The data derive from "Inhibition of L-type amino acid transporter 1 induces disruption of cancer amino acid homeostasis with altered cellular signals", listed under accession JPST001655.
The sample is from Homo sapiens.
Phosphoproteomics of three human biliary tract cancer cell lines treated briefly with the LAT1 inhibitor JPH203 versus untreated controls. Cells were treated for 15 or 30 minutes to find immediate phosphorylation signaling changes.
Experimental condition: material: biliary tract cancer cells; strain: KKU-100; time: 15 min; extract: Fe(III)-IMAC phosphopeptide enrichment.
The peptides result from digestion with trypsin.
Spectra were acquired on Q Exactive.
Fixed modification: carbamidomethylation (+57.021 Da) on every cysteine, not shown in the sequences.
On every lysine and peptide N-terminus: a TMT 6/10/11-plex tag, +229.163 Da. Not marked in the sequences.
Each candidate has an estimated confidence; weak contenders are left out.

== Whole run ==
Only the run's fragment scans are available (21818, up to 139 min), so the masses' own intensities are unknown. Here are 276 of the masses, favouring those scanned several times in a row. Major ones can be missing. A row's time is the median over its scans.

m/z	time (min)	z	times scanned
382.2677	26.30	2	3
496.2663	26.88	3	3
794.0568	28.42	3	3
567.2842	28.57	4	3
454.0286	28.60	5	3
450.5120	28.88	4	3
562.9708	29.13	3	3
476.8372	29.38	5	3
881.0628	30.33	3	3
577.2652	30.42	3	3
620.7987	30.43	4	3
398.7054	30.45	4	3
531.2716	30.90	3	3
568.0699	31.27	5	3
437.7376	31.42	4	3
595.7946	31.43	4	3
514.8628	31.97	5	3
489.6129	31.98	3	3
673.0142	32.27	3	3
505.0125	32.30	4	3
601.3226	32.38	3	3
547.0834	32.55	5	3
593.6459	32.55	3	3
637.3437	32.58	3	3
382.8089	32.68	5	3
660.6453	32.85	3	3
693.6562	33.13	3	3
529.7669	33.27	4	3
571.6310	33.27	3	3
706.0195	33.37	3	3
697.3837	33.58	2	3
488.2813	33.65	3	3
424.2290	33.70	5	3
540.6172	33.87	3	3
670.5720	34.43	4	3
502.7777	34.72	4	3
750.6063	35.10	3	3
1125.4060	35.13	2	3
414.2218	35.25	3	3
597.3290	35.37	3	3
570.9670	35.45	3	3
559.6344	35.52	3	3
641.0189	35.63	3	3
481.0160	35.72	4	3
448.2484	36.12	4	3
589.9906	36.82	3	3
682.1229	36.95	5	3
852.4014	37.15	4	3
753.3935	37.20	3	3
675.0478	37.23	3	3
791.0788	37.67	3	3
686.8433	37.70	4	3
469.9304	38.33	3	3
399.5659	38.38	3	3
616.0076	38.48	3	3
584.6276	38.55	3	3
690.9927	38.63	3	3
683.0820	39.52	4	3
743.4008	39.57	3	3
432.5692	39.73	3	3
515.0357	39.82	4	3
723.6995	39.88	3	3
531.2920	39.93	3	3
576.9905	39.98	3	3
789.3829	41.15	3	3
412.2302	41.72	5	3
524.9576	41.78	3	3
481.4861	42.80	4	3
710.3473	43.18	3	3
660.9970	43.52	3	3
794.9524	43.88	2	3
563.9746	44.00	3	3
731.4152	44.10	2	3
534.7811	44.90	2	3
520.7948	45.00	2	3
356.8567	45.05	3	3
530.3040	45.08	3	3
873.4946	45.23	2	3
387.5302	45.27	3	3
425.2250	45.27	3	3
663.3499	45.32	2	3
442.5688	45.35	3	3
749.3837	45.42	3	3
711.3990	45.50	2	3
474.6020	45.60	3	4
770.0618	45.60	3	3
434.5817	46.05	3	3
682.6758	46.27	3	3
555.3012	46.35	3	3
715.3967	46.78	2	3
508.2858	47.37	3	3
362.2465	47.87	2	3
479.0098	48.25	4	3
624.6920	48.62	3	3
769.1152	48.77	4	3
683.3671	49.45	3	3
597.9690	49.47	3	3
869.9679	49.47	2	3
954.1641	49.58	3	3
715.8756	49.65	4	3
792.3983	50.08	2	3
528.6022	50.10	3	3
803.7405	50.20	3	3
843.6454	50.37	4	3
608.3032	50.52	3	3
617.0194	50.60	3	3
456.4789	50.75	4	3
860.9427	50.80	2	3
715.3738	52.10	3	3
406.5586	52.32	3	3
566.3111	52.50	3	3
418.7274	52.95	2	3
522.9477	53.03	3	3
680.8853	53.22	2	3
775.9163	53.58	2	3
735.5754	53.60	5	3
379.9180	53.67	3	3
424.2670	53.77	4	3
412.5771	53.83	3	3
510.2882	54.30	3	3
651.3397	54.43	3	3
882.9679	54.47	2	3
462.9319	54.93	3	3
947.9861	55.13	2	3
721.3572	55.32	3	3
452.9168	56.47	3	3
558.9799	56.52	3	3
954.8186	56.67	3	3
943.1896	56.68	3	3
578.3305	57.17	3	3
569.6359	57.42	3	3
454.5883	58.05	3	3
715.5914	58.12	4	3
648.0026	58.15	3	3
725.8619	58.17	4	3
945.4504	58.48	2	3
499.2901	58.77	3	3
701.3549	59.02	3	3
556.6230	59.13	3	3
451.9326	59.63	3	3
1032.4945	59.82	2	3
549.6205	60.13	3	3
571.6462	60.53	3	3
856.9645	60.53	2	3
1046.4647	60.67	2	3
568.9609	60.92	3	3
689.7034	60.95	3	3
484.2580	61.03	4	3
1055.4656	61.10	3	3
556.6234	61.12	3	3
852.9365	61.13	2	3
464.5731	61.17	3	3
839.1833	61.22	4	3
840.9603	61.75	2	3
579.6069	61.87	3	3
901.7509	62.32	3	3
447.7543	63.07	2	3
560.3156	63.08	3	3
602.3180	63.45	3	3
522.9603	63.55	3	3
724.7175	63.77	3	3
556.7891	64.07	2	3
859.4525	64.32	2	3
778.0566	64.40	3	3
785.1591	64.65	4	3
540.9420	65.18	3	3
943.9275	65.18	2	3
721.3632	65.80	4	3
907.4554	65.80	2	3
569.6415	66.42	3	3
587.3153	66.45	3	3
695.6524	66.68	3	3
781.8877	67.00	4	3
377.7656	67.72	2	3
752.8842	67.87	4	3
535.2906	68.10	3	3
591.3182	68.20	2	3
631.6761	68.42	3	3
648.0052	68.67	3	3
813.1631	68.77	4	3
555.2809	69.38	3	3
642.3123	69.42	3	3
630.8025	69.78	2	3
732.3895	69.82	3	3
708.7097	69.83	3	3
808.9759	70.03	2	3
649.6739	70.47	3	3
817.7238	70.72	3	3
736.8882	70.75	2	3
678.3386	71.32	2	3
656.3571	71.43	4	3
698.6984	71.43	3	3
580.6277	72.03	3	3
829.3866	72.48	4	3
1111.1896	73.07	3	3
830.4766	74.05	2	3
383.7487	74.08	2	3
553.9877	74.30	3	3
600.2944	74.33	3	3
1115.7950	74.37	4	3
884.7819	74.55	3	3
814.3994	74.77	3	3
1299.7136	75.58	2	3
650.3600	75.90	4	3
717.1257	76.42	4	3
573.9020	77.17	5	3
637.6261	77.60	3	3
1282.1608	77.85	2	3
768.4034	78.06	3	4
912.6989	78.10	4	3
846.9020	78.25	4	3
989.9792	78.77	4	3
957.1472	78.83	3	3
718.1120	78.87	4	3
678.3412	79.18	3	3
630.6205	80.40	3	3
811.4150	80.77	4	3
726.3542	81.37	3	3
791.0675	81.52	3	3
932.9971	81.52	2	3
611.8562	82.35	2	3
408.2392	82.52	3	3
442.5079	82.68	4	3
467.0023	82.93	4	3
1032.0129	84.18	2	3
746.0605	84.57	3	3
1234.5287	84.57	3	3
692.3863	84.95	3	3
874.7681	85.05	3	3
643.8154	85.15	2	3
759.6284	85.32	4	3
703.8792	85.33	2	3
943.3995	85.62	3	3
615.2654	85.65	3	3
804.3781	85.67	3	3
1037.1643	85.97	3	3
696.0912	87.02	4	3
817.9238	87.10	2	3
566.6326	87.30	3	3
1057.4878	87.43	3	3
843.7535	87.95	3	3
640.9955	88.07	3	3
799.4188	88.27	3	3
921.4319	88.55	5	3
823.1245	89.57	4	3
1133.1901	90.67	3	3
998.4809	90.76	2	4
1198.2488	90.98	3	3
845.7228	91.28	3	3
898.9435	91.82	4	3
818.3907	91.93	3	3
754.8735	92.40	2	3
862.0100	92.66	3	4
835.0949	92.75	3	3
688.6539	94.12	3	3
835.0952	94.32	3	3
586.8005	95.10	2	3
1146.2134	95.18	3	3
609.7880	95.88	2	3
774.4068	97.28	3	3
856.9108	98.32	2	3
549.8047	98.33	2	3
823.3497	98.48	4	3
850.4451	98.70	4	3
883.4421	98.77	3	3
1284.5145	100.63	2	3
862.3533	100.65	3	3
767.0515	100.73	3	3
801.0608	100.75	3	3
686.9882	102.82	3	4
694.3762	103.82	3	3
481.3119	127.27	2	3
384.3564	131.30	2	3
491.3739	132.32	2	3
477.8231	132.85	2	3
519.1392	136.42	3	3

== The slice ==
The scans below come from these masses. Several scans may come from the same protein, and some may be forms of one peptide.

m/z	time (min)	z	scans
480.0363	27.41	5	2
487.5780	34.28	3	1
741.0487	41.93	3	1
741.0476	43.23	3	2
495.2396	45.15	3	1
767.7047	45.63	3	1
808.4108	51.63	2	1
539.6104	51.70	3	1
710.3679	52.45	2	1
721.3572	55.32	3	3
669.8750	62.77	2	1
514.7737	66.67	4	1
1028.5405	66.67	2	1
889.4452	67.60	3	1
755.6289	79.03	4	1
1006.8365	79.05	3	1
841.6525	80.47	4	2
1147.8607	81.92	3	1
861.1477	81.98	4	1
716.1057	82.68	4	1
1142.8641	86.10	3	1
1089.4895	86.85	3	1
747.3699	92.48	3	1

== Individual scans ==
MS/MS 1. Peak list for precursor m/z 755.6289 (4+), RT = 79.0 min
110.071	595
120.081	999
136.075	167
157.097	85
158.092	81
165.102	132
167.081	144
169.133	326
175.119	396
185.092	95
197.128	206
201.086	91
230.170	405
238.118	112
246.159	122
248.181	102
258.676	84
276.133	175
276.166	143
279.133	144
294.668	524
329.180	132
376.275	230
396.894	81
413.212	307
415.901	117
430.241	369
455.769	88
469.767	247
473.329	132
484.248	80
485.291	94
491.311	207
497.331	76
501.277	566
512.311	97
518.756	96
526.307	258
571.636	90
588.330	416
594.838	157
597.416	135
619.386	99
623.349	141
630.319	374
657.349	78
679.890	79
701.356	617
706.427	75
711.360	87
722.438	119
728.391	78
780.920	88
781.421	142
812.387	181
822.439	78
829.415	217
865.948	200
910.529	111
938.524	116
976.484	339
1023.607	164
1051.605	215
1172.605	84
Peak labels: y1+ at 175.119; y4+ at 430.241; y5+ at 501.277; y6+ at 630.319; y7+ at 701.356; y8+ at 829.415; y9+ at 976.484; y11+ at 1172.605; b3+ at 588.330; b3++ at 294.668; b7++ at 518.756; y1-NH3+ at 158.092; y4-NH3+ at 413.212; y5-NH3+ at 484.248; y8-NH3+ at 812.387; b4-H3PO4+ at 657.349; b4-H3PO4++ at 329.180; b5-H3PO4+ at 728.391; b7-H3PO4+ at 938.524; b7-H3PO4++ at 469.767; b8-H3PO4+ at 1051.605; b8-H3PO4++ at 526.307; b9-H3PO4++ at 594.838; b10-H3PO4++ at 623.349; b11-H3PO4++ at 679.890; b13-H3PO4++ at 780.920; internal SP-CO at 157.097; internal SP-H2O at 167.081; internal PV-CO at 169.133; internal SP at 185.092; internal PV at 197.128; internal AE at 201.086; internal FQ at 276.133; immonium H at 110.071; immonium F at 120.081; intact tag at 230.170; b13-H3PO4++ isotope at 781.421
Match: RSN[+0.9840]S[+79.9663]APLIHGLSDTSPVFQAEAPSAR selected as M+1 (very likely, 90%)

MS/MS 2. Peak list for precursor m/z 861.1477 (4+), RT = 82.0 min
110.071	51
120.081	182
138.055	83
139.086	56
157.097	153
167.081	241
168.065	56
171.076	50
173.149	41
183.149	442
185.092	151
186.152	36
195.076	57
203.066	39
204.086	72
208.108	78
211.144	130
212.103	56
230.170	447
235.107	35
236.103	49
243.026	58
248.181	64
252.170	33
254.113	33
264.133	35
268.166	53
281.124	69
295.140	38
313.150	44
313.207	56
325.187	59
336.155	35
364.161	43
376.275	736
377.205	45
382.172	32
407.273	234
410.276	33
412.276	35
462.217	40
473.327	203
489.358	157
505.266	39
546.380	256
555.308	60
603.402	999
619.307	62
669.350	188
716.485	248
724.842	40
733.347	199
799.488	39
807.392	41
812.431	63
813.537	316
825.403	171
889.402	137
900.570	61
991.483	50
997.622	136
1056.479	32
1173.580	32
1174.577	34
Peak labels: y1+ at 376.275; y2+ at 489.358; y3+ at 546.380; y4+ at 603.402; y5+ at 716.485; y6+ at 813.537; y6++ at 407.273; y7+ at 900.570; y8+ at 997.622; b1+ at 377.205; b2+ at 505.266; b3+ at 619.307; b4+ at 733.347; b3-CH4SO+ at 555.308; b4-CH4SO+ at 669.350; b6-H3PO4+ at 889.402; internal PS-CO at 157.097; internal PS-H2O at 167.081; internal PL-CO at 183.149; internal PS at 185.092; internal SD at 203.066; internal PL at 211.144; internal PN at 212.103; internal SF at 235.107; internal PLG at 268.166; internal PNT-H2O at 295.140; internal PNT at 313.150; internal PLGG at 325.187; internal TSF at 336.155; immonium F at 120.081; intact tag at 230.170
Match: M[+15.9949]QNNSS[+79.9663]PSIS[+79.9663]PNTSFTSDGSPSPLGGIK (long shot, 25%) or M[+15.9949]QNNSS[+79.9663]PSISPNTSFTSDGS[+79.9663]PSPLGGIK (long shot, 15%) or M[+15.9949]QNNS[+79.9663]SPSIS[+79.9663]PNTSFTSDGSPSPLGGIK (long shot, 5%) or M[+15.9949]QNNSS[+79.9663]PS[+79.9663]ISPNTSFTSDGSPSPLGGIK (long shot, 5%)
These differ only in where the modification sits.

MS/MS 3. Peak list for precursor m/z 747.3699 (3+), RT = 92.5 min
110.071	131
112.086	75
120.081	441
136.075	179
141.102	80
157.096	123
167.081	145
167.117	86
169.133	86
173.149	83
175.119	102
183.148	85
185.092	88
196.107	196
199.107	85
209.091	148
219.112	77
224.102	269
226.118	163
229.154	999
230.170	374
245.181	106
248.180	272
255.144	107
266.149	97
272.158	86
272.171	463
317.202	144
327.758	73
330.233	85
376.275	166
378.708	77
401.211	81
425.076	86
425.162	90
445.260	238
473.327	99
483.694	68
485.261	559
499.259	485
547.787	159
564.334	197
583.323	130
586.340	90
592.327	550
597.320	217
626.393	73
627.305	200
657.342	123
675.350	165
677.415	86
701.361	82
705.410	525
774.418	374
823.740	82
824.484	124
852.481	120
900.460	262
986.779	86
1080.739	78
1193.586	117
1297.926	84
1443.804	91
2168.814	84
Peak labels: y1+ at 175.119; y2+ at 272.171; y3+ at 401.211; y5+ at 627.305; b3+ at 445.260; b4+ at 592.327; b5+ at 705.410; b6+ at 852.481; y2-NH3+ at 255.144; y11-H3PO4+ at 1193.586; a2+ at 330.233; a4+ at 564.334; a5+ at 677.415; a6+ at 824.484; internal PPA at 266.149; immonium R-NH3 at 112.086; immonium F at 120.081; intact tag at 230.170
Match: GASFLFPPAESLS[+79.9663]PEEPR (likely, 75%) or GASFLFPPAES[+79.9663]LSPEEPR (long shot, 25%)
These differ only in where the modification sits.

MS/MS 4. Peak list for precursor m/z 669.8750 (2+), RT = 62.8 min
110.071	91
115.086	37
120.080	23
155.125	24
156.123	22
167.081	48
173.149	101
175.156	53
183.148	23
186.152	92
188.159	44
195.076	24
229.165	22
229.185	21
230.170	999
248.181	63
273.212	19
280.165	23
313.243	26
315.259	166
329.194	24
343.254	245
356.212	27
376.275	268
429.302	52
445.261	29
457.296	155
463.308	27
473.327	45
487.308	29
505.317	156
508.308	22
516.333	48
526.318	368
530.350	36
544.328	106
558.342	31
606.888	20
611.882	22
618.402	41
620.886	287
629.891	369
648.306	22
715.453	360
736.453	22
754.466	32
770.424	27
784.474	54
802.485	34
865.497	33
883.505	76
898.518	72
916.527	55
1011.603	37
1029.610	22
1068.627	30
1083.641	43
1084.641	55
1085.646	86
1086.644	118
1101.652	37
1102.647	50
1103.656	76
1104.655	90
Peak labels: y1+ at 376.275; y2+ at 505.317; y3+ at 618.402; y4+ at 715.453; b1+ at 343.254; b2+ at 457.296; y2-H2O+ at 487.308; y5-H3PO4+ at 784.474; y6-H3PO4+ at 898.518; b3-H3PO4+ at 526.318; b5-H3PO4+ at 736.453; b6-H3PO4+ at 865.497; a1+ at 315.259; a2+ at 429.302; p-H3PO4++ at 620.886; intact tag at 230.170
Match: LNS[+79.9663]PLEK (near certain, 99%)

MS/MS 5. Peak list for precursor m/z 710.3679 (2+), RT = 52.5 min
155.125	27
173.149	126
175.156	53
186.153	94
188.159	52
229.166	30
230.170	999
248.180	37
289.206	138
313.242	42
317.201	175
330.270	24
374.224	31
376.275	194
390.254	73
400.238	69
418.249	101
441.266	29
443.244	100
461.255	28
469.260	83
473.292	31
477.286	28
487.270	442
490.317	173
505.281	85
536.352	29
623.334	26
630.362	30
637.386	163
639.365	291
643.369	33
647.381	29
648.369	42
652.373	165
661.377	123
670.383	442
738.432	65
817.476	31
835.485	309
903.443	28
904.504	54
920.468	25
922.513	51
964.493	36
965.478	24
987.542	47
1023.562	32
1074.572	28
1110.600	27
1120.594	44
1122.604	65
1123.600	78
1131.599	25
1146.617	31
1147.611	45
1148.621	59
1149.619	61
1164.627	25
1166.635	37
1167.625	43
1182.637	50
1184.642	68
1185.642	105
Peak labels: y1+ at 376.275; y2+ at 490.317; y3+ at 637.386; y4+ at 738.432; y5+ at 835.485; b1+ at 317.201; b2+ at 418.249; y2-NH3+ at 473.292; y5-H2O+ at 817.476; y6-H3PO4+ at 904.504; b2-H2O+ at 400.238; b3-H3PO4+ at 487.270; a1+ at 289.206; a2+ at 390.254; p-H3PO4++ at 661.377; intact tag at 230.170
Match: STS[+79.9663]PTFNK (very likely, 90%) or ST[+79.9663]SPTFNK (long shot, 5%)
These differ only in where the modification sits.

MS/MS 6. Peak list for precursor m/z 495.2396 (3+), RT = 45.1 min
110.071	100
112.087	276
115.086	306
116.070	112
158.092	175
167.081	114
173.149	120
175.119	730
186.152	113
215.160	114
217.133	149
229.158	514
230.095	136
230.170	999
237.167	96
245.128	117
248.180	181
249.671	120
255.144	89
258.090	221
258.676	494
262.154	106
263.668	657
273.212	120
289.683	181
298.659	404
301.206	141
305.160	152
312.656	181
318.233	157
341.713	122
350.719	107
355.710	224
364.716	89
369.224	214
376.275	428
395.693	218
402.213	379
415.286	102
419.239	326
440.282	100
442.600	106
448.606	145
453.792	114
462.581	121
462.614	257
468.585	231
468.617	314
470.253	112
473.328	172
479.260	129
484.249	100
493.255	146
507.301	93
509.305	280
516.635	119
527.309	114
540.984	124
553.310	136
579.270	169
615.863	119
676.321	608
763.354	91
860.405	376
Peak labels: y1+ at 175.119; y3+ at 419.239; y4+ at 579.270; y5+ at 676.321; y6+ at 763.354; y7+ at 860.405; b1+ at 301.206; b2++ at 229.158; b3++ at 312.656; y1-NH3+ at 158.092; y2-NH3+ at 305.160; y3-NH3+ at 402.213; b2-NH3+ at 440.282; b3-H3PO4++ at 263.668; b5-H3PO4++ at 355.710; b5-H2O++ at 395.693; b7-H3PO4++ at 484.249; a1+ at 273.212; p-H3PO4+++ at 462.581; immonium R-NH3 at 112.087; intact tag at 230.170
Match: ARS[+79.9663]PSPCPFR (near certain, 99%)

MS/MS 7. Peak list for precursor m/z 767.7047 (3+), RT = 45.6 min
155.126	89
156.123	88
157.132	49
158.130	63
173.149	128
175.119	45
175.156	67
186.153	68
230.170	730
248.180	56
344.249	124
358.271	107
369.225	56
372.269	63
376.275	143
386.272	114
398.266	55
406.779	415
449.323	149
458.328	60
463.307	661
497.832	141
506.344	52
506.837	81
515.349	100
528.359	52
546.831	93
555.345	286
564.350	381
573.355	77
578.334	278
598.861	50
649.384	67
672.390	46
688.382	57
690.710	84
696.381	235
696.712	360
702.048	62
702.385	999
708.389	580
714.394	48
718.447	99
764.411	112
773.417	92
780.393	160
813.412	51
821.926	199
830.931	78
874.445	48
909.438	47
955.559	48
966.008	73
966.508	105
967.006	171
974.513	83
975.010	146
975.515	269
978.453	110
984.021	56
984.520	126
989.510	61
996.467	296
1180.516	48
Peak labels: y1+ at 376.275; y2+ at 463.307; y3+ at 578.334; y5+ at 780.393; y6+ at 909.438; b1+ at 386.272; b2++ at 372.269; y7-H3PO4+ at 978.453; y9-H3PO4+ at 1180.516; b3-H3PO4++ at 406.779; b5-H3PO4++ at 506.837; b6-H3PO4++ at 564.350; intact tag at 230.170
Match: RKS[+79.9663]LSDS[+79.9663]ESDDSK (very likely, 90%) or RKS[+79.9663]LSDSES[+79.9663]DDSK (long shot, 5%)
These differ only in where the modification sits.

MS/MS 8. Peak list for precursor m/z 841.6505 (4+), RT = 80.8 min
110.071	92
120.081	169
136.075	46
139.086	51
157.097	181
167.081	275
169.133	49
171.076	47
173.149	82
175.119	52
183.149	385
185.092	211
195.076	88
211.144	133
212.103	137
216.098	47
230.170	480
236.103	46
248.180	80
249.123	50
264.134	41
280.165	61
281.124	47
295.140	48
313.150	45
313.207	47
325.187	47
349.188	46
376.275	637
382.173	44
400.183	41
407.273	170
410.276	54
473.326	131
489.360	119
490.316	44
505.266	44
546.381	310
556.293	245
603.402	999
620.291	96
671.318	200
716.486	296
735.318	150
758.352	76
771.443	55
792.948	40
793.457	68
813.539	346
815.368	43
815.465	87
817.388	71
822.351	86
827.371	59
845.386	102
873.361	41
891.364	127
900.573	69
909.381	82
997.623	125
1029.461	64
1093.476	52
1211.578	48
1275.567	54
Peak labels: y1+ at 376.275; y2+ at 489.360; y3+ at 546.381; y4+ at 603.402; y5+ at 716.486; y6+ at 813.539; y6++ at 407.273; y7+ at 900.573; y8+ at 997.623; b2+ at 505.266; b3+ at 620.291; b3-CH4SO+ at 556.293; b6-NH3+ at 891.364; b10-NH3+ at 1275.567; internal SP-CO at 157.097; internal SP-H2O at 167.081; internal PL-CO at 183.149; internal SP at 185.092; internal PL at 211.144; internal PN at 212.103; internal NT at 216.098; internal PNT-H2O at 295.140; internal PNT at 313.150; internal PLGG at 325.187; internal SPNT at 400.183; immonium F at 120.081; intact tag at 230.170
Match: M[+15.9949]QN[+0.9840]NSSPSISPNTSFT[+79.9663]SDGSPSPLGGIK selected as M+1 (toss-up, 40%) or M[+15.9949]QNNSS[+79.9663]PSISPNTSFTSDGSPSPLGGIK selected as M+2 (long shot, 25%) or M[+15.9949]QNNS[+79.9663]SPSISPNTSFTSDGSPSPLGGIK selected as M+2 (long shot, 5%) or M[+15.9949]QNNSSPSIS[+79.9663]PNTSFTSDGSPSPLGGIK selected as M+2 (long shot, 5%)

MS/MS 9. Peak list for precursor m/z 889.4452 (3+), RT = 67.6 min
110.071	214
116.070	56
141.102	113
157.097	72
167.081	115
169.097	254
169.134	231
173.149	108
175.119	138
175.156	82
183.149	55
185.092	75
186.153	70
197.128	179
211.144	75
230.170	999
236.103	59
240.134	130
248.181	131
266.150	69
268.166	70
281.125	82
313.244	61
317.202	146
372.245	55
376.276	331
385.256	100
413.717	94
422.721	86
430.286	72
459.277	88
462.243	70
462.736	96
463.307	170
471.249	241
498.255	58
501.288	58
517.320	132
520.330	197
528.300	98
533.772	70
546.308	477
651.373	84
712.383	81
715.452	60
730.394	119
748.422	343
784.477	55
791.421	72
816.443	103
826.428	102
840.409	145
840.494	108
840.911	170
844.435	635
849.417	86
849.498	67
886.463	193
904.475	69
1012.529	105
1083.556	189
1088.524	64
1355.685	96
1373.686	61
Peak labels: no ion series assigned
Match: no peptide assigned

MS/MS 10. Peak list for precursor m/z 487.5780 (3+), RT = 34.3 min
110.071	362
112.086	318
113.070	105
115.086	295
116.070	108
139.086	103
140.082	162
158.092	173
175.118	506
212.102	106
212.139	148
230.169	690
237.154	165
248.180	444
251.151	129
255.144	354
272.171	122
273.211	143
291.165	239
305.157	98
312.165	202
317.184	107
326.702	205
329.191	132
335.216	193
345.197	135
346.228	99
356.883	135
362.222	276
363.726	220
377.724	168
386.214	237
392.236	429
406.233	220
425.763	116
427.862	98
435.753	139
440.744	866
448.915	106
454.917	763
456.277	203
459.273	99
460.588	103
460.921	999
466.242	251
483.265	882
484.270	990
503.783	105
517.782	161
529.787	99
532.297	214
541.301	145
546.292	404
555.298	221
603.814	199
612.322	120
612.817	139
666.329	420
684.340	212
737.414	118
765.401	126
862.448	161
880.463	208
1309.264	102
Peak labels: y1+ at 175.118; y2+ at 272.171; y3+ at 329.191; y4+ at 386.214; y5+ at 483.265; b1+ at 345.197; b2++ at 251.151; b5++ at 377.724; b6++ at 406.233; y1-NH3+ at 158.092; y2-NH3+ at 255.144; y3-NH3+ at 312.165; y5-NH3+ at 466.242; y7-H3PO4++ at 305.157; y8-H3PO4+ at 666.329; y9-H3PO4+ at 765.401; y10-H3PO4+ at 862.448; b2-NH3+ at 484.270; b3-NH3++ at 291.165; b5-NH3+ at 737.414; b7-H3PO4++ at 440.744; b9-H3PO4++ at 517.782; b10-H3PO4++ at 546.292; p-H3PO4+++ at 454.917; internal PGG at 212.102; immonium R-NH3 at 112.086; intact tag at 230.169
Match: DRPVGGS[+79.9663]PGGPR (near certain, 99%)

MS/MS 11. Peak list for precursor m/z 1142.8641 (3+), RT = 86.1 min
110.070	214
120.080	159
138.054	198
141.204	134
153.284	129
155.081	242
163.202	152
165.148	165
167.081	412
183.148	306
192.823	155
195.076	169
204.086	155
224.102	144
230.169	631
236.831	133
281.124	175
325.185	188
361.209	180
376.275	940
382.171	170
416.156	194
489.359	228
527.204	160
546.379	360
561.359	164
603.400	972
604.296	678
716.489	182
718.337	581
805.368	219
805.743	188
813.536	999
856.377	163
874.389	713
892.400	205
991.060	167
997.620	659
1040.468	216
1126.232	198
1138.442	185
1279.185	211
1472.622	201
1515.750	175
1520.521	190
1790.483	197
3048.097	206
Peak labels: y1+ at 376.275; y2+ at 489.359; y3+ at 546.379; y4+ at 603.400; y5+ at 716.489; y6+ at 813.536; y8+ at 997.620; b1+ at 361.209; b3+ at 604.296; b4+ at 718.337; b8-H3PO4+ at 1138.442; internal PLGG at 325.185; immonium F at 120.080; intact tag at 230.169
Match: MQN[+0.9840]NS[+79.9663]S[+79.9663]PSISPNTSFTSDGSPSPLGGIK (likely, 75%) or MQ[+0.9840]NNS[+79.9663]S[+79.9663]PSISPNTSFTSDGSPSPLGGIK (long shot, 10%)

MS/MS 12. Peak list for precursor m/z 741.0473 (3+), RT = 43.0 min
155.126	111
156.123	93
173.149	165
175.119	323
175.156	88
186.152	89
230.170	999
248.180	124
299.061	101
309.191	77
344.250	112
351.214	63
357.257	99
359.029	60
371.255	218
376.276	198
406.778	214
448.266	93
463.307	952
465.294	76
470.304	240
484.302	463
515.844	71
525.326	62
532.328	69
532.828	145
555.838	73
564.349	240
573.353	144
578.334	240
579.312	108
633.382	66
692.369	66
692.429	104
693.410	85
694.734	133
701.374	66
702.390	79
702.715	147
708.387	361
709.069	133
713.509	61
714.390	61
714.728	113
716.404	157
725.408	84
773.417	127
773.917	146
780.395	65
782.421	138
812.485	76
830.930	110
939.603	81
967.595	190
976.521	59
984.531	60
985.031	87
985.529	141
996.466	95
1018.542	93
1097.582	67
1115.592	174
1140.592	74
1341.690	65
Relative to scan 7, this peptide measures about 79.97 Da lighter. Shared peaks include scan 7's y1+, y2+, y3+ and y5+.
Peak labels: y1+ at 376.276; y2+ at 463.307; y3+ at 578.334; y5+ at 780.395; y7+ at 996.466; b3-H3PO4++ at 406.778; b6-H3PO4++ at 564.349; b10-H3PO4++ at 773.417; b11-H3PO4++ at 830.930; p-H3PO4+++ at 708.387; intact tag at 230.170; b10-H3PO4++ isotope at 773.917
Match: RKS[+79.9663]LSDSESDDSK (very likely, 90%) or RKSLS[+79.9663]DSESDDSK (long shot, 5%)
These differ only in where the modification sits.

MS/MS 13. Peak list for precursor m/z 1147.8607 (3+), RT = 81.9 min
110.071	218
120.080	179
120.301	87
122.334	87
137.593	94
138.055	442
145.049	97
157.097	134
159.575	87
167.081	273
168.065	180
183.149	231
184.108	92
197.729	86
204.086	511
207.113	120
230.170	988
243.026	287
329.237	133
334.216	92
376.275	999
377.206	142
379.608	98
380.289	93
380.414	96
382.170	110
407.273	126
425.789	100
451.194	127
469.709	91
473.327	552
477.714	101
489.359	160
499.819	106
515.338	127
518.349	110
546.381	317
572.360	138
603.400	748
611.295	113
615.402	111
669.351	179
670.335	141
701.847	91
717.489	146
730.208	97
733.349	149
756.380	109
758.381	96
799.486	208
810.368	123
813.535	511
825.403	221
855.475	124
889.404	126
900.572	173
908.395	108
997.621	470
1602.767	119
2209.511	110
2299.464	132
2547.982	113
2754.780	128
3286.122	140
Peak labels: y1+ at 376.275; y2+ at 489.359; y3+ at 546.381; y4+ at 603.400; y6+ at 813.535; y6++ at 407.273; y7+ at 900.572; y8+ at 997.621; b1+ at 377.206; b4+ at 733.349; b4-CH4SO+ at 669.351; b5-CH4SO+ at 756.380; b6-H3PO4+ at 889.404; immonium F at 120.080; intact tag at 230.170
Match: M[+15.9949]QNNSS[+79.9663]PSIS[+79.9663]PNTSFTSDGSPSPLGGIK (long shot, 25%) or M[+15.9949]QNNSS[+79.9663]PSISPNTSFTSDGS[+79.9663]PSPLGGIK (long shot, 10%) or M[+15.9949]QNNS[+79.9663]SPSIS[+79.9663]PNTSFTSDGSPSPLGGIK (long shot, 5%) or M[+15.9949]QNNSS[+79.9663]PSISPNTSFTS[+79.9663]DGSPSPLGGIK (long shot, 5%)
These differ only in where the modification sits.

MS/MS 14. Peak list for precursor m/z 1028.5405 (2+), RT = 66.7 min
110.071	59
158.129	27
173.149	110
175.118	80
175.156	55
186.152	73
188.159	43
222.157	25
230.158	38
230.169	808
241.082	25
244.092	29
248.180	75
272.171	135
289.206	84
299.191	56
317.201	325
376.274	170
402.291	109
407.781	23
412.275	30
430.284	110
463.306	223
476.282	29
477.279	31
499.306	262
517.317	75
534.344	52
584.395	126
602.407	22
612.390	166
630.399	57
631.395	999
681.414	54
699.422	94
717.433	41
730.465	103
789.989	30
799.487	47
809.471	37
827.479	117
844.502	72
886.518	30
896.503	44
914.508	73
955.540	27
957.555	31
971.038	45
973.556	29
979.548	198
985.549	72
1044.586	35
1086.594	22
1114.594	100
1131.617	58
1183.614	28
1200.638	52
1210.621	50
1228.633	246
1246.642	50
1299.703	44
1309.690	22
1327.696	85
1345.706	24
Peak labels: y1+ at 376.274; y2+ at 463.306; y3+ at 534.344; y4+ at 631.395; y5+ at 730.465; y6+ at 844.502; y7+ at 973.556; y8+ at 1044.586; y9+ at 1131.617; b1+ at 317.201; b2+ at 430.284; b3+ at 517.317; b4+ at 630.399; y7-H2O+ at 955.540; b2-H2O+ at 412.275; b3-H2O+ at 499.306; b4-H2O+ at 612.390; b5-H3PO4+ at 699.422; b6-H3PO4+ at 827.479; b7-H3PO4+ at 914.508; b8-H3PO4+ at 985.549; b9-H3PO4+ at 1114.594; b10-H3PO4+ at 1228.633; b11-H3PO4+ at 1327.696; a1+ at 289.206; a2+ at 402.291; a4+ at 602.407; p-H3PO4++ at 979.548; internal EN at 244.092; intact tag at 230.169
Match: SISLS[+79.9663]QSAENVPASK (likely, 70%) or SISLSQS[+79.9663]AENVPASK (long shot, 25%)
These differ only in where the modification sits.

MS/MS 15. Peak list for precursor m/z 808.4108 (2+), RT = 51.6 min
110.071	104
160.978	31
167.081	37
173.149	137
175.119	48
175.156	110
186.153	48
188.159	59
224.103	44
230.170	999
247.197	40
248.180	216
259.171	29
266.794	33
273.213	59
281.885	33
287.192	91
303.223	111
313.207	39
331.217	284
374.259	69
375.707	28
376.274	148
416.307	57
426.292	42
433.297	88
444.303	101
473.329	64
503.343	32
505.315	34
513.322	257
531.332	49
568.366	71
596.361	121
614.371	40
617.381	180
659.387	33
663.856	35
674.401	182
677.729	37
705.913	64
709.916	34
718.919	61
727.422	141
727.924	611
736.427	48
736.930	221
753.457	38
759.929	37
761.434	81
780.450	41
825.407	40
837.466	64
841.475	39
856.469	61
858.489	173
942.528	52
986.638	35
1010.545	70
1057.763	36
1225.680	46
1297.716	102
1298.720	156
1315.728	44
Peak labels: y1+ at 376.274; y2+ at 433.297; y4+ at 617.381; y5+ at 674.401; y6+ at 761.434; y7+ at 858.489; b1+ at 331.217; b2+ at 444.303; b2-H2O+ at 426.292; b3-H3PO4+ at 513.322; a1+ at 303.223; a2+ at 416.307; intact tag at 230.170
Match: TLS[+79.9663]M[+15.9949]PSGPSGK (near certain, 99%)

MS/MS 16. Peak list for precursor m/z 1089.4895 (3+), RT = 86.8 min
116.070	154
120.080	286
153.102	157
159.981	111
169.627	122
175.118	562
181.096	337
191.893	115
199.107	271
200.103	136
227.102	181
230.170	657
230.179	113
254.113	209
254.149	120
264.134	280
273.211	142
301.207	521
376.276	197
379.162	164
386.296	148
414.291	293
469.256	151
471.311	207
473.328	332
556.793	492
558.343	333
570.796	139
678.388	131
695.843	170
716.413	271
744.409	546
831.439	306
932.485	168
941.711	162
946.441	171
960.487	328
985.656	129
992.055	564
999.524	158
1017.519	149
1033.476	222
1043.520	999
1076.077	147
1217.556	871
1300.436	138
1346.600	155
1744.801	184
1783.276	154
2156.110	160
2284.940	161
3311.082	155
Peak labels: y1+ at 175.118; y3+ at 469.256; y8+ at 946.441; y9+ at 1033.476; y11+ at 1217.556; y12+ at 1346.600; b1+ at 301.207; b2+ at 414.291; b3+ at 471.311; b4+ at 558.343; b6+ at 744.409; b7+ at 831.439; b8+ at 960.487; b9-H3PO4+ at 1043.520; a1+ at 273.211; a2+ at 386.296; a6+ at 716.413; a8+ at 932.485; internal TP-H2O at 181.096; internal TP at 199.107; internal AQ at 200.103; internal EP at 227.102; immonium F at 120.080; intact tag at 230.170
Match: AIGSGESET[+79.9663]PPSTPTAQEPSSSGGFEFFR (likely, 80%)

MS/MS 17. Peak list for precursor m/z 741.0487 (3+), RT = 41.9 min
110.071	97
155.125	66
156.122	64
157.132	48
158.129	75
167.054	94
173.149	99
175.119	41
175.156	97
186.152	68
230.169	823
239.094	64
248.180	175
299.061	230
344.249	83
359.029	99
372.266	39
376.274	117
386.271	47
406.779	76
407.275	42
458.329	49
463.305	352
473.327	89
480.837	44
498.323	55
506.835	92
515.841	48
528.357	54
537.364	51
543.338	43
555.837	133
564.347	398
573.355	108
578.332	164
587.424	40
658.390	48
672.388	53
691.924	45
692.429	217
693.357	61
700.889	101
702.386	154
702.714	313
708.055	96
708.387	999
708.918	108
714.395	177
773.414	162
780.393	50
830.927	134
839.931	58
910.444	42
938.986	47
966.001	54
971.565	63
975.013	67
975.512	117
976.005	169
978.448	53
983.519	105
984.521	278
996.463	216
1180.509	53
The same precursor as scan 12. Recurring here: scan 12's y1+, y2+, y3+, y5+ and y7+.
Peak labels: y1+ at 376.274; y2+ at 463.305; y3+ at 578.332; y4+ at 693.357; y5+ at 780.393; y7+ at 996.463; b1+ at 386.271; b2++ at 372.266; y7-H2O+ at 978.448; y9-H2O+ at 1180.509; b3-H3PO4++ at 406.779; b5-H3PO4++ at 506.835; b6-H3PO4++ at 564.347; b8-H3PO4++ at 672.388; b10-H3PO4++ at 773.414; b11-H3PO4++ at 830.927; p-H3PO4+++ at 708.387; intact tag at 230.169
Match: RKS[+79.9663]LSDSESDDSK (likely, 70%) or RKSLS[+79.9663]DSESDDSK (long shot, 25%)
These differ only in where the modification sits.

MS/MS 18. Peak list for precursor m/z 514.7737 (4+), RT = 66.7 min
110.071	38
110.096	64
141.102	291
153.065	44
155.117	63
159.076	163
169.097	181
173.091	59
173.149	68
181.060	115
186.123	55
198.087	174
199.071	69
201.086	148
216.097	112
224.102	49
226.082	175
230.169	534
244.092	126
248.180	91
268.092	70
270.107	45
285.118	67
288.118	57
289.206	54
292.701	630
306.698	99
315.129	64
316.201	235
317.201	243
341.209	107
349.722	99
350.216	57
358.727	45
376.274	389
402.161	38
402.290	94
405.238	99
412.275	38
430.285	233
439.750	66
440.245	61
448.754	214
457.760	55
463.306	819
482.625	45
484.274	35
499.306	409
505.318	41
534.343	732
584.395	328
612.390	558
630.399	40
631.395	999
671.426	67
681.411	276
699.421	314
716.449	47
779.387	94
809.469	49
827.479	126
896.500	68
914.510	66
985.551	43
Peak labels: y1+ at 376.274; y2+ at 463.306; y3+ at 534.343; y4+ at 631.395; y4++ at 316.201; b1+ at 317.201; b2+ at 430.285; b2-H2O+ at 412.275; b3-H3PO4+ at 499.306; b4-H3PO4+ at 612.390; b5-H3PO4+ at 699.421; b5-H2O+ at 779.387; b6-H3PO4+ at 827.479; b7-H3PO4+ at 914.510; b8-H3PO4+ at 985.551; a1+ at 289.206; a2+ at 402.290; internal PA-CO at 141.102; internal SA at 159.076; internal PA at 169.097; internal AE-CO at 173.091; internal SQ-H2O at 198.087; internal AE at 201.086; internal SQ at 216.097; internal EN-H2O at 226.082; internal EN at 244.092; internal SAE-H2O at 270.107; internal SAE at 288.118; internal AEN at 315.129; internal SAEN at 402.161; intact tag at 230.169
Match: SIS[+79.9663]LSQSAENVPASK (near certain, 98%)

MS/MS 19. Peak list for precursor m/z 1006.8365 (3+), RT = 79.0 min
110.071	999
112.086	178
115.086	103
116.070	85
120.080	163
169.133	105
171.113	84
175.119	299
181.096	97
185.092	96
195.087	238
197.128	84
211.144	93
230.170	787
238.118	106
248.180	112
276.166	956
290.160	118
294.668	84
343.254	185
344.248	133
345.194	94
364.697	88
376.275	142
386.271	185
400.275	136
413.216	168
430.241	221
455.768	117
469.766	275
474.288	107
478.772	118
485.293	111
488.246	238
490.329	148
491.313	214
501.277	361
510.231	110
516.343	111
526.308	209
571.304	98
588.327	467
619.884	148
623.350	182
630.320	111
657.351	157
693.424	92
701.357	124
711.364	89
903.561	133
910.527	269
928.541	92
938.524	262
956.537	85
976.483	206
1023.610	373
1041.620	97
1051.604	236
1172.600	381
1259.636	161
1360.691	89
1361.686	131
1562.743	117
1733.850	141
Peak labels: y1+ at 175.119; y4+ at 430.241; y5+ at 501.277; y6+ at 630.320; y7+ at 701.357; y9+ at 976.483; y11+ at 1172.600; y12+ at 1259.636; y13+ at 1360.691; y15+ at 1562.743; b1+ at 386.271; b3+ at 588.327; b3++ at 294.668; y4-NH3+ at 413.216; b3-NH3+ at 571.304; b4-H3PO4+ at 657.351; b5-H3PO4++ at 364.697; b7-H3PO4+ at 938.524; b7-H3PO4++ at 469.766; b8-H3PO4+ at 1051.604; b8-H3PO4++ at 526.308; b10-H3PO4++ at 623.350; internal PV-CO at 169.133; internal GL at 171.113; internal SP at 185.092; internal HG at 195.087; internal PV at 197.128; internal PL at 211.144; immonium H at 110.071; immonium R-NH3 at 112.086; immonium F at 120.080; intact tag at 230.170; y13+ isotope at 1361.686
Match: RSN[+0.9840]S[+79.9663]APLIHGLSDTSPVFQAEAPSAR (very likely, 90%)

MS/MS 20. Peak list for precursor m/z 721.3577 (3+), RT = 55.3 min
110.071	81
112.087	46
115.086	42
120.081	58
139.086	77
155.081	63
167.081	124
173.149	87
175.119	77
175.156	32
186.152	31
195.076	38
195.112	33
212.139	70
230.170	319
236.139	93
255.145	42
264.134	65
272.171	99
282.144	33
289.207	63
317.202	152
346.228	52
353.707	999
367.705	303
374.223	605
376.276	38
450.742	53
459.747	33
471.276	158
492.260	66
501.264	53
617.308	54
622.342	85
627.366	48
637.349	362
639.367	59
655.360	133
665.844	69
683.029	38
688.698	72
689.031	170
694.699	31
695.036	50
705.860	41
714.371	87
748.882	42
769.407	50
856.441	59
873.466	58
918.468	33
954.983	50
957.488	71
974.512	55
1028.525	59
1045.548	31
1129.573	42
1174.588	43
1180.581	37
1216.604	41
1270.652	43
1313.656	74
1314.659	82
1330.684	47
Peak labels: y1+ at 175.119; y2+ at 272.171; y6+ at 639.367; y8+ at 873.466; y9+ at 974.512; y10+ at 1045.548; y13+ at 1330.684; y13++ at 665.844; y14++ at 714.371; b1+ at 317.202; b2+ at 374.223; b3+ at 471.276; y2-NH3+ at 255.145; y6-NH3+ at 622.342; y7-NH3+ at 769.407; y8-NH3+ at 856.441; y9-NH3+ at 957.488; y10-NH3+ at 1028.525; y11-NH3+ at 1129.573; y12-NH3+ at 1216.604; y13-NH3+ at 1313.656; y14-NH3++ at 705.860; y15-H3PO4++ at 748.882; b5-H3PO4+ at 637.349; a1+ at 289.207; a2+ at 346.228; p-H3PO4+++ at 688.698; internal GP at 155.081; internal PP at 195.112; internal PPS-H2O at 264.134; internal PPS at 282.144; immonium R-NH3 at 112.087; immonium F at 120.081; intact tag at 230.170; p-H3PO4+++ isotope at 689.031; y13-NH3+ isotope at 1314.659
Match: SGPPS[+79.9663]PPSTATSFGGPRPR (near certain, 99%)

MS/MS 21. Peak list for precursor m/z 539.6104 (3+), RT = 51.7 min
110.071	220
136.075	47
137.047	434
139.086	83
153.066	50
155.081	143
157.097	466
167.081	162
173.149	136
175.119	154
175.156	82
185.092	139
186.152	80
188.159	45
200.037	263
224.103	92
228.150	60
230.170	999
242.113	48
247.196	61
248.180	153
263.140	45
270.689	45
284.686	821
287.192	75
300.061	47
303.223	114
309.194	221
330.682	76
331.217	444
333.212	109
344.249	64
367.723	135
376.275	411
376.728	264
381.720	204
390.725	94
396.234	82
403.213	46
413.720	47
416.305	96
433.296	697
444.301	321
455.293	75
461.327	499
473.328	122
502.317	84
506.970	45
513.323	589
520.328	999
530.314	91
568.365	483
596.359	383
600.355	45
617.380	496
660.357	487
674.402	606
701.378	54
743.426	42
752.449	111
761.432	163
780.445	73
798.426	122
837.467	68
Peak labels: y1+ at 376.275; y2+ at 433.296; y3+ at 520.328; y4+ at 617.380; y4++ at 309.194; y5+ at 674.402; y6+ at 761.432; b1+ at 331.217; b2+ at 444.301; y3-H2O+ at 502.317; y4-NH3+ at 600.355; y6-H2O+ at 743.426; b3-H3PO4+ at 513.323; b4-H3PO4+ at 660.357; a1+ at 303.223; a2+ at 416.305; internal GP at 155.081; internal PS-CO at 157.097; internal PS-H2O at 167.081; internal PS at 185.092; internal PSG-H2O at 224.103; internal PSG at 242.113; intact tag at 230.170
Match: TLS[+79.9663]M[+15.9949]PSGPSGK selected as M+1 (near certain, 99%)

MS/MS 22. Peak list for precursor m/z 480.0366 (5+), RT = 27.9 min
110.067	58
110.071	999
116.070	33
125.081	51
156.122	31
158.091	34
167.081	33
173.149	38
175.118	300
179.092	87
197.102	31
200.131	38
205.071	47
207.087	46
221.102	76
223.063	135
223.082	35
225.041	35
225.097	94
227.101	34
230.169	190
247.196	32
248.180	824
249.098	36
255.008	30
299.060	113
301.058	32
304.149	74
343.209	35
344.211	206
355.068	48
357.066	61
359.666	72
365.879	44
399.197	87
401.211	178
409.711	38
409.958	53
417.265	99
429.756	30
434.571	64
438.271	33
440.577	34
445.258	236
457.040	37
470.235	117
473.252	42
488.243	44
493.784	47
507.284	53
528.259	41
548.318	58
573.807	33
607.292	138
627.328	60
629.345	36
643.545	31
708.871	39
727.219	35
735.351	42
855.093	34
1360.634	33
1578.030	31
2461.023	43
Peak labels: no ion series assigned
Match: unknown

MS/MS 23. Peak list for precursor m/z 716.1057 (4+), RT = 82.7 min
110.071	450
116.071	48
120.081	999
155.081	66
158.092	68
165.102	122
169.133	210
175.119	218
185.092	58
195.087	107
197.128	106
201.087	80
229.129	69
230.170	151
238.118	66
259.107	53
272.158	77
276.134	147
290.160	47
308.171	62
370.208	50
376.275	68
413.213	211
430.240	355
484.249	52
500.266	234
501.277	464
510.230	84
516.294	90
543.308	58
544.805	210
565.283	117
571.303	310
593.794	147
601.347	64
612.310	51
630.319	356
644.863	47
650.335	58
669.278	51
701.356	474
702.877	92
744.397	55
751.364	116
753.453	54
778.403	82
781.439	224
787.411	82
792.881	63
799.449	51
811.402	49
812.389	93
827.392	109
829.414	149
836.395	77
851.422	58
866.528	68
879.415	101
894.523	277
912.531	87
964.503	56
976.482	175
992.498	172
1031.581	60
Against scan 19, the neutral mass is about 157.09 Da lighter. Shared peaks include that scan's y1+, y4+, y5+, y6+, y7+ and y9+.
Peak labels: y1+ at 175.119; y4+ at 430.240; y5+ at 501.277; y6+ at 630.319; y7+ at 701.356; y8+ at 829.414; y9+ at 976.482; b4+ at 669.278; b6+ at 879.415; b7+ at 992.498; b8++ at 565.283; b9++ at 593.794; b10++ at 650.335; b12++ at 751.364; y1-NH3+ at 158.092; y2-NH3+ at 229.129; y4-NH3+ at 413.213; y5-NH3+ at 484.249; y6-H2O+ at 612.310; y8-H2O+ at 811.402; y8-NH3+ at 812.389; b3-H3PO4+ at 500.266; b4-H3PO4+ at 571.303; b6-H3PO4+ at 781.439; b7-H3PO4+ at 894.523; b8-H3PO4+ at 1031.581; b8-H3PO4++ at 516.294; b9-H3PO4++ at 544.805; b10-H3PO4++ at 601.347; b11-H3PO4++ at 644.863; b13-H2O++ at 792.881; b14-H2O++ at 836.395; a6+ at 851.422; a7+ at 964.503; internal PV-CO at 169.133; internal SP at 185.092; internal HG at 195.087; internal PV at 197.128; internal AE at 201.087; internal FQ at 276.134; internal IHG at 308.171; immonium H at 110.071; immonium F at 120.081; intact tag at 230.170
Match: SNS[+79.9663]APLIHGLSDTSPVFQAEAPSAR (likely, 70%) or S[+79.9663]NSAPLIHGLSDTSPVFQAEAPSAR (long shot, 30%)
These differ only in where the modification sits.

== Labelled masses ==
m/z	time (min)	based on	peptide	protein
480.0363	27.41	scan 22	unlabelled	-
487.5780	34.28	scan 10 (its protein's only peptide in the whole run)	DRPVGGS[+79.9663]PGGPR	ZNRF2 (rests on one peptide)
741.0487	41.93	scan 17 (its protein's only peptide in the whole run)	RKS[+79.9663]LSDSESDDSK (site uncertain)	CBX3 (rests on one peptide)
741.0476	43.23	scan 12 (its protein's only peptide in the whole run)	RKS[+79.9663]LSDSESDDSK (site uncertain)	CBX3 (rests on one peptide)
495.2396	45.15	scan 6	ARS[+79.9663]PSPCPFR	ITPKB
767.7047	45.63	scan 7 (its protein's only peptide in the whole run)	RKS[+79.9663]LSDS[+79.9663]ESDDSK (site uncertain)	CBX3 (rests on one peptide)
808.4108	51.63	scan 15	TLS[+79.9663]M[+15.9949]PSGPSGK	RIC1
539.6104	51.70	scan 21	TLS[+79.9663]M[+15.9949]PSGPSGK selected as M+1	RIC1
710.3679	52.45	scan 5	STS[+79.9663]PTFNK (site uncertain)	BRIP1
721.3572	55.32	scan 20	SGPPS[+79.9663]PPSTATSFGGPRPR	SRCAP
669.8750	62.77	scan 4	LNS[+79.9663]PLEK	BRIP1
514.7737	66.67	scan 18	SIS[+79.9663]LSQSAENVPASK	RIC1
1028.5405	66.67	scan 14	SISLS[+79.9663]QSAENVPASK (site uncertain)	RIC1
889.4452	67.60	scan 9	unlabelled	-
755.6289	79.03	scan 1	RSN[+0.9840]S[+79.9663]APLIHGLSDTSPVFQAEAPSAR selected as M+1	PABIR1
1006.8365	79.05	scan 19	RSN[+0.9840]S[+79.9663]APLIHGLSDTSPVFQAEAPSAR	PABIR1
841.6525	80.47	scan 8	M[+15.9949]QN[+0.9840]NSSPSISPNTSFT[+79.9663]SDGSPSPLGGIK selected as M+1 (only a guess)	XRN2, if the peptide is right
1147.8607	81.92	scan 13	M[+15.9949]QNNSS[+79.9663]PSIS[+79.9663]PNTSFTSDGSPSPLGGIK (only a guess)	XRN2, if the peptide is right
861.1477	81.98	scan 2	M[+15.9949]QNNSS[+79.9663]PSIS[+79.9663]PNTSFTSDGSPSPLGGIK (only a guess)	XRN2, if the peptide is right
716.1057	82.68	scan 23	SNS[+79.9663]APLIHGLSDTSPVFQAEAPSAR (site uncertain)	PABIR1
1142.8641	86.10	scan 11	MQN[+0.9840]NS[+79.9663]S[+79.9663]PSISPNTSFTSDGSPSPLGGIK (uncertain)	XRN2
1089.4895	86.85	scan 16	AIGSGESET[+79.9663]PPSTPTAQEPSSSGGFEFFR (uncertain)	RIC1, if the peptide is right
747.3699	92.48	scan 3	GASFLFPPAESLS[+79.9663]PEEPR (site uncertain)	ITPKB

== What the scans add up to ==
- Scans 1, 19 and 23: 2 peptides of PPP2R1A-PPP2R2A-interacting phosphatase regulator 1 (PABIR1, Q96E09). These scans cover residues 34-59 of its 287 residues.
- Scans 3 and 6: 2 peptides of Inositol-trisphosphate 3-kinase B (ITPKB, P27987). These scans cover residues 53-70 and 172-181 of its 946 residues.
- Scans 4 and 5: 2 peptides of Fanconi anemia group J protein (BRIP1, Q9BX63). These scans cover residues 195-201 and 988-995 of its 1249 residues.
- Scans 14, 15, 18 and 21: 2 peptides of Guanine nucleotide exchange factor subunit RIC1 (RIC1, Q4ADV7). These scans cover residues 1015-1029 and 1035-1045 of its 1423 residues. Scan 16 may belong here too.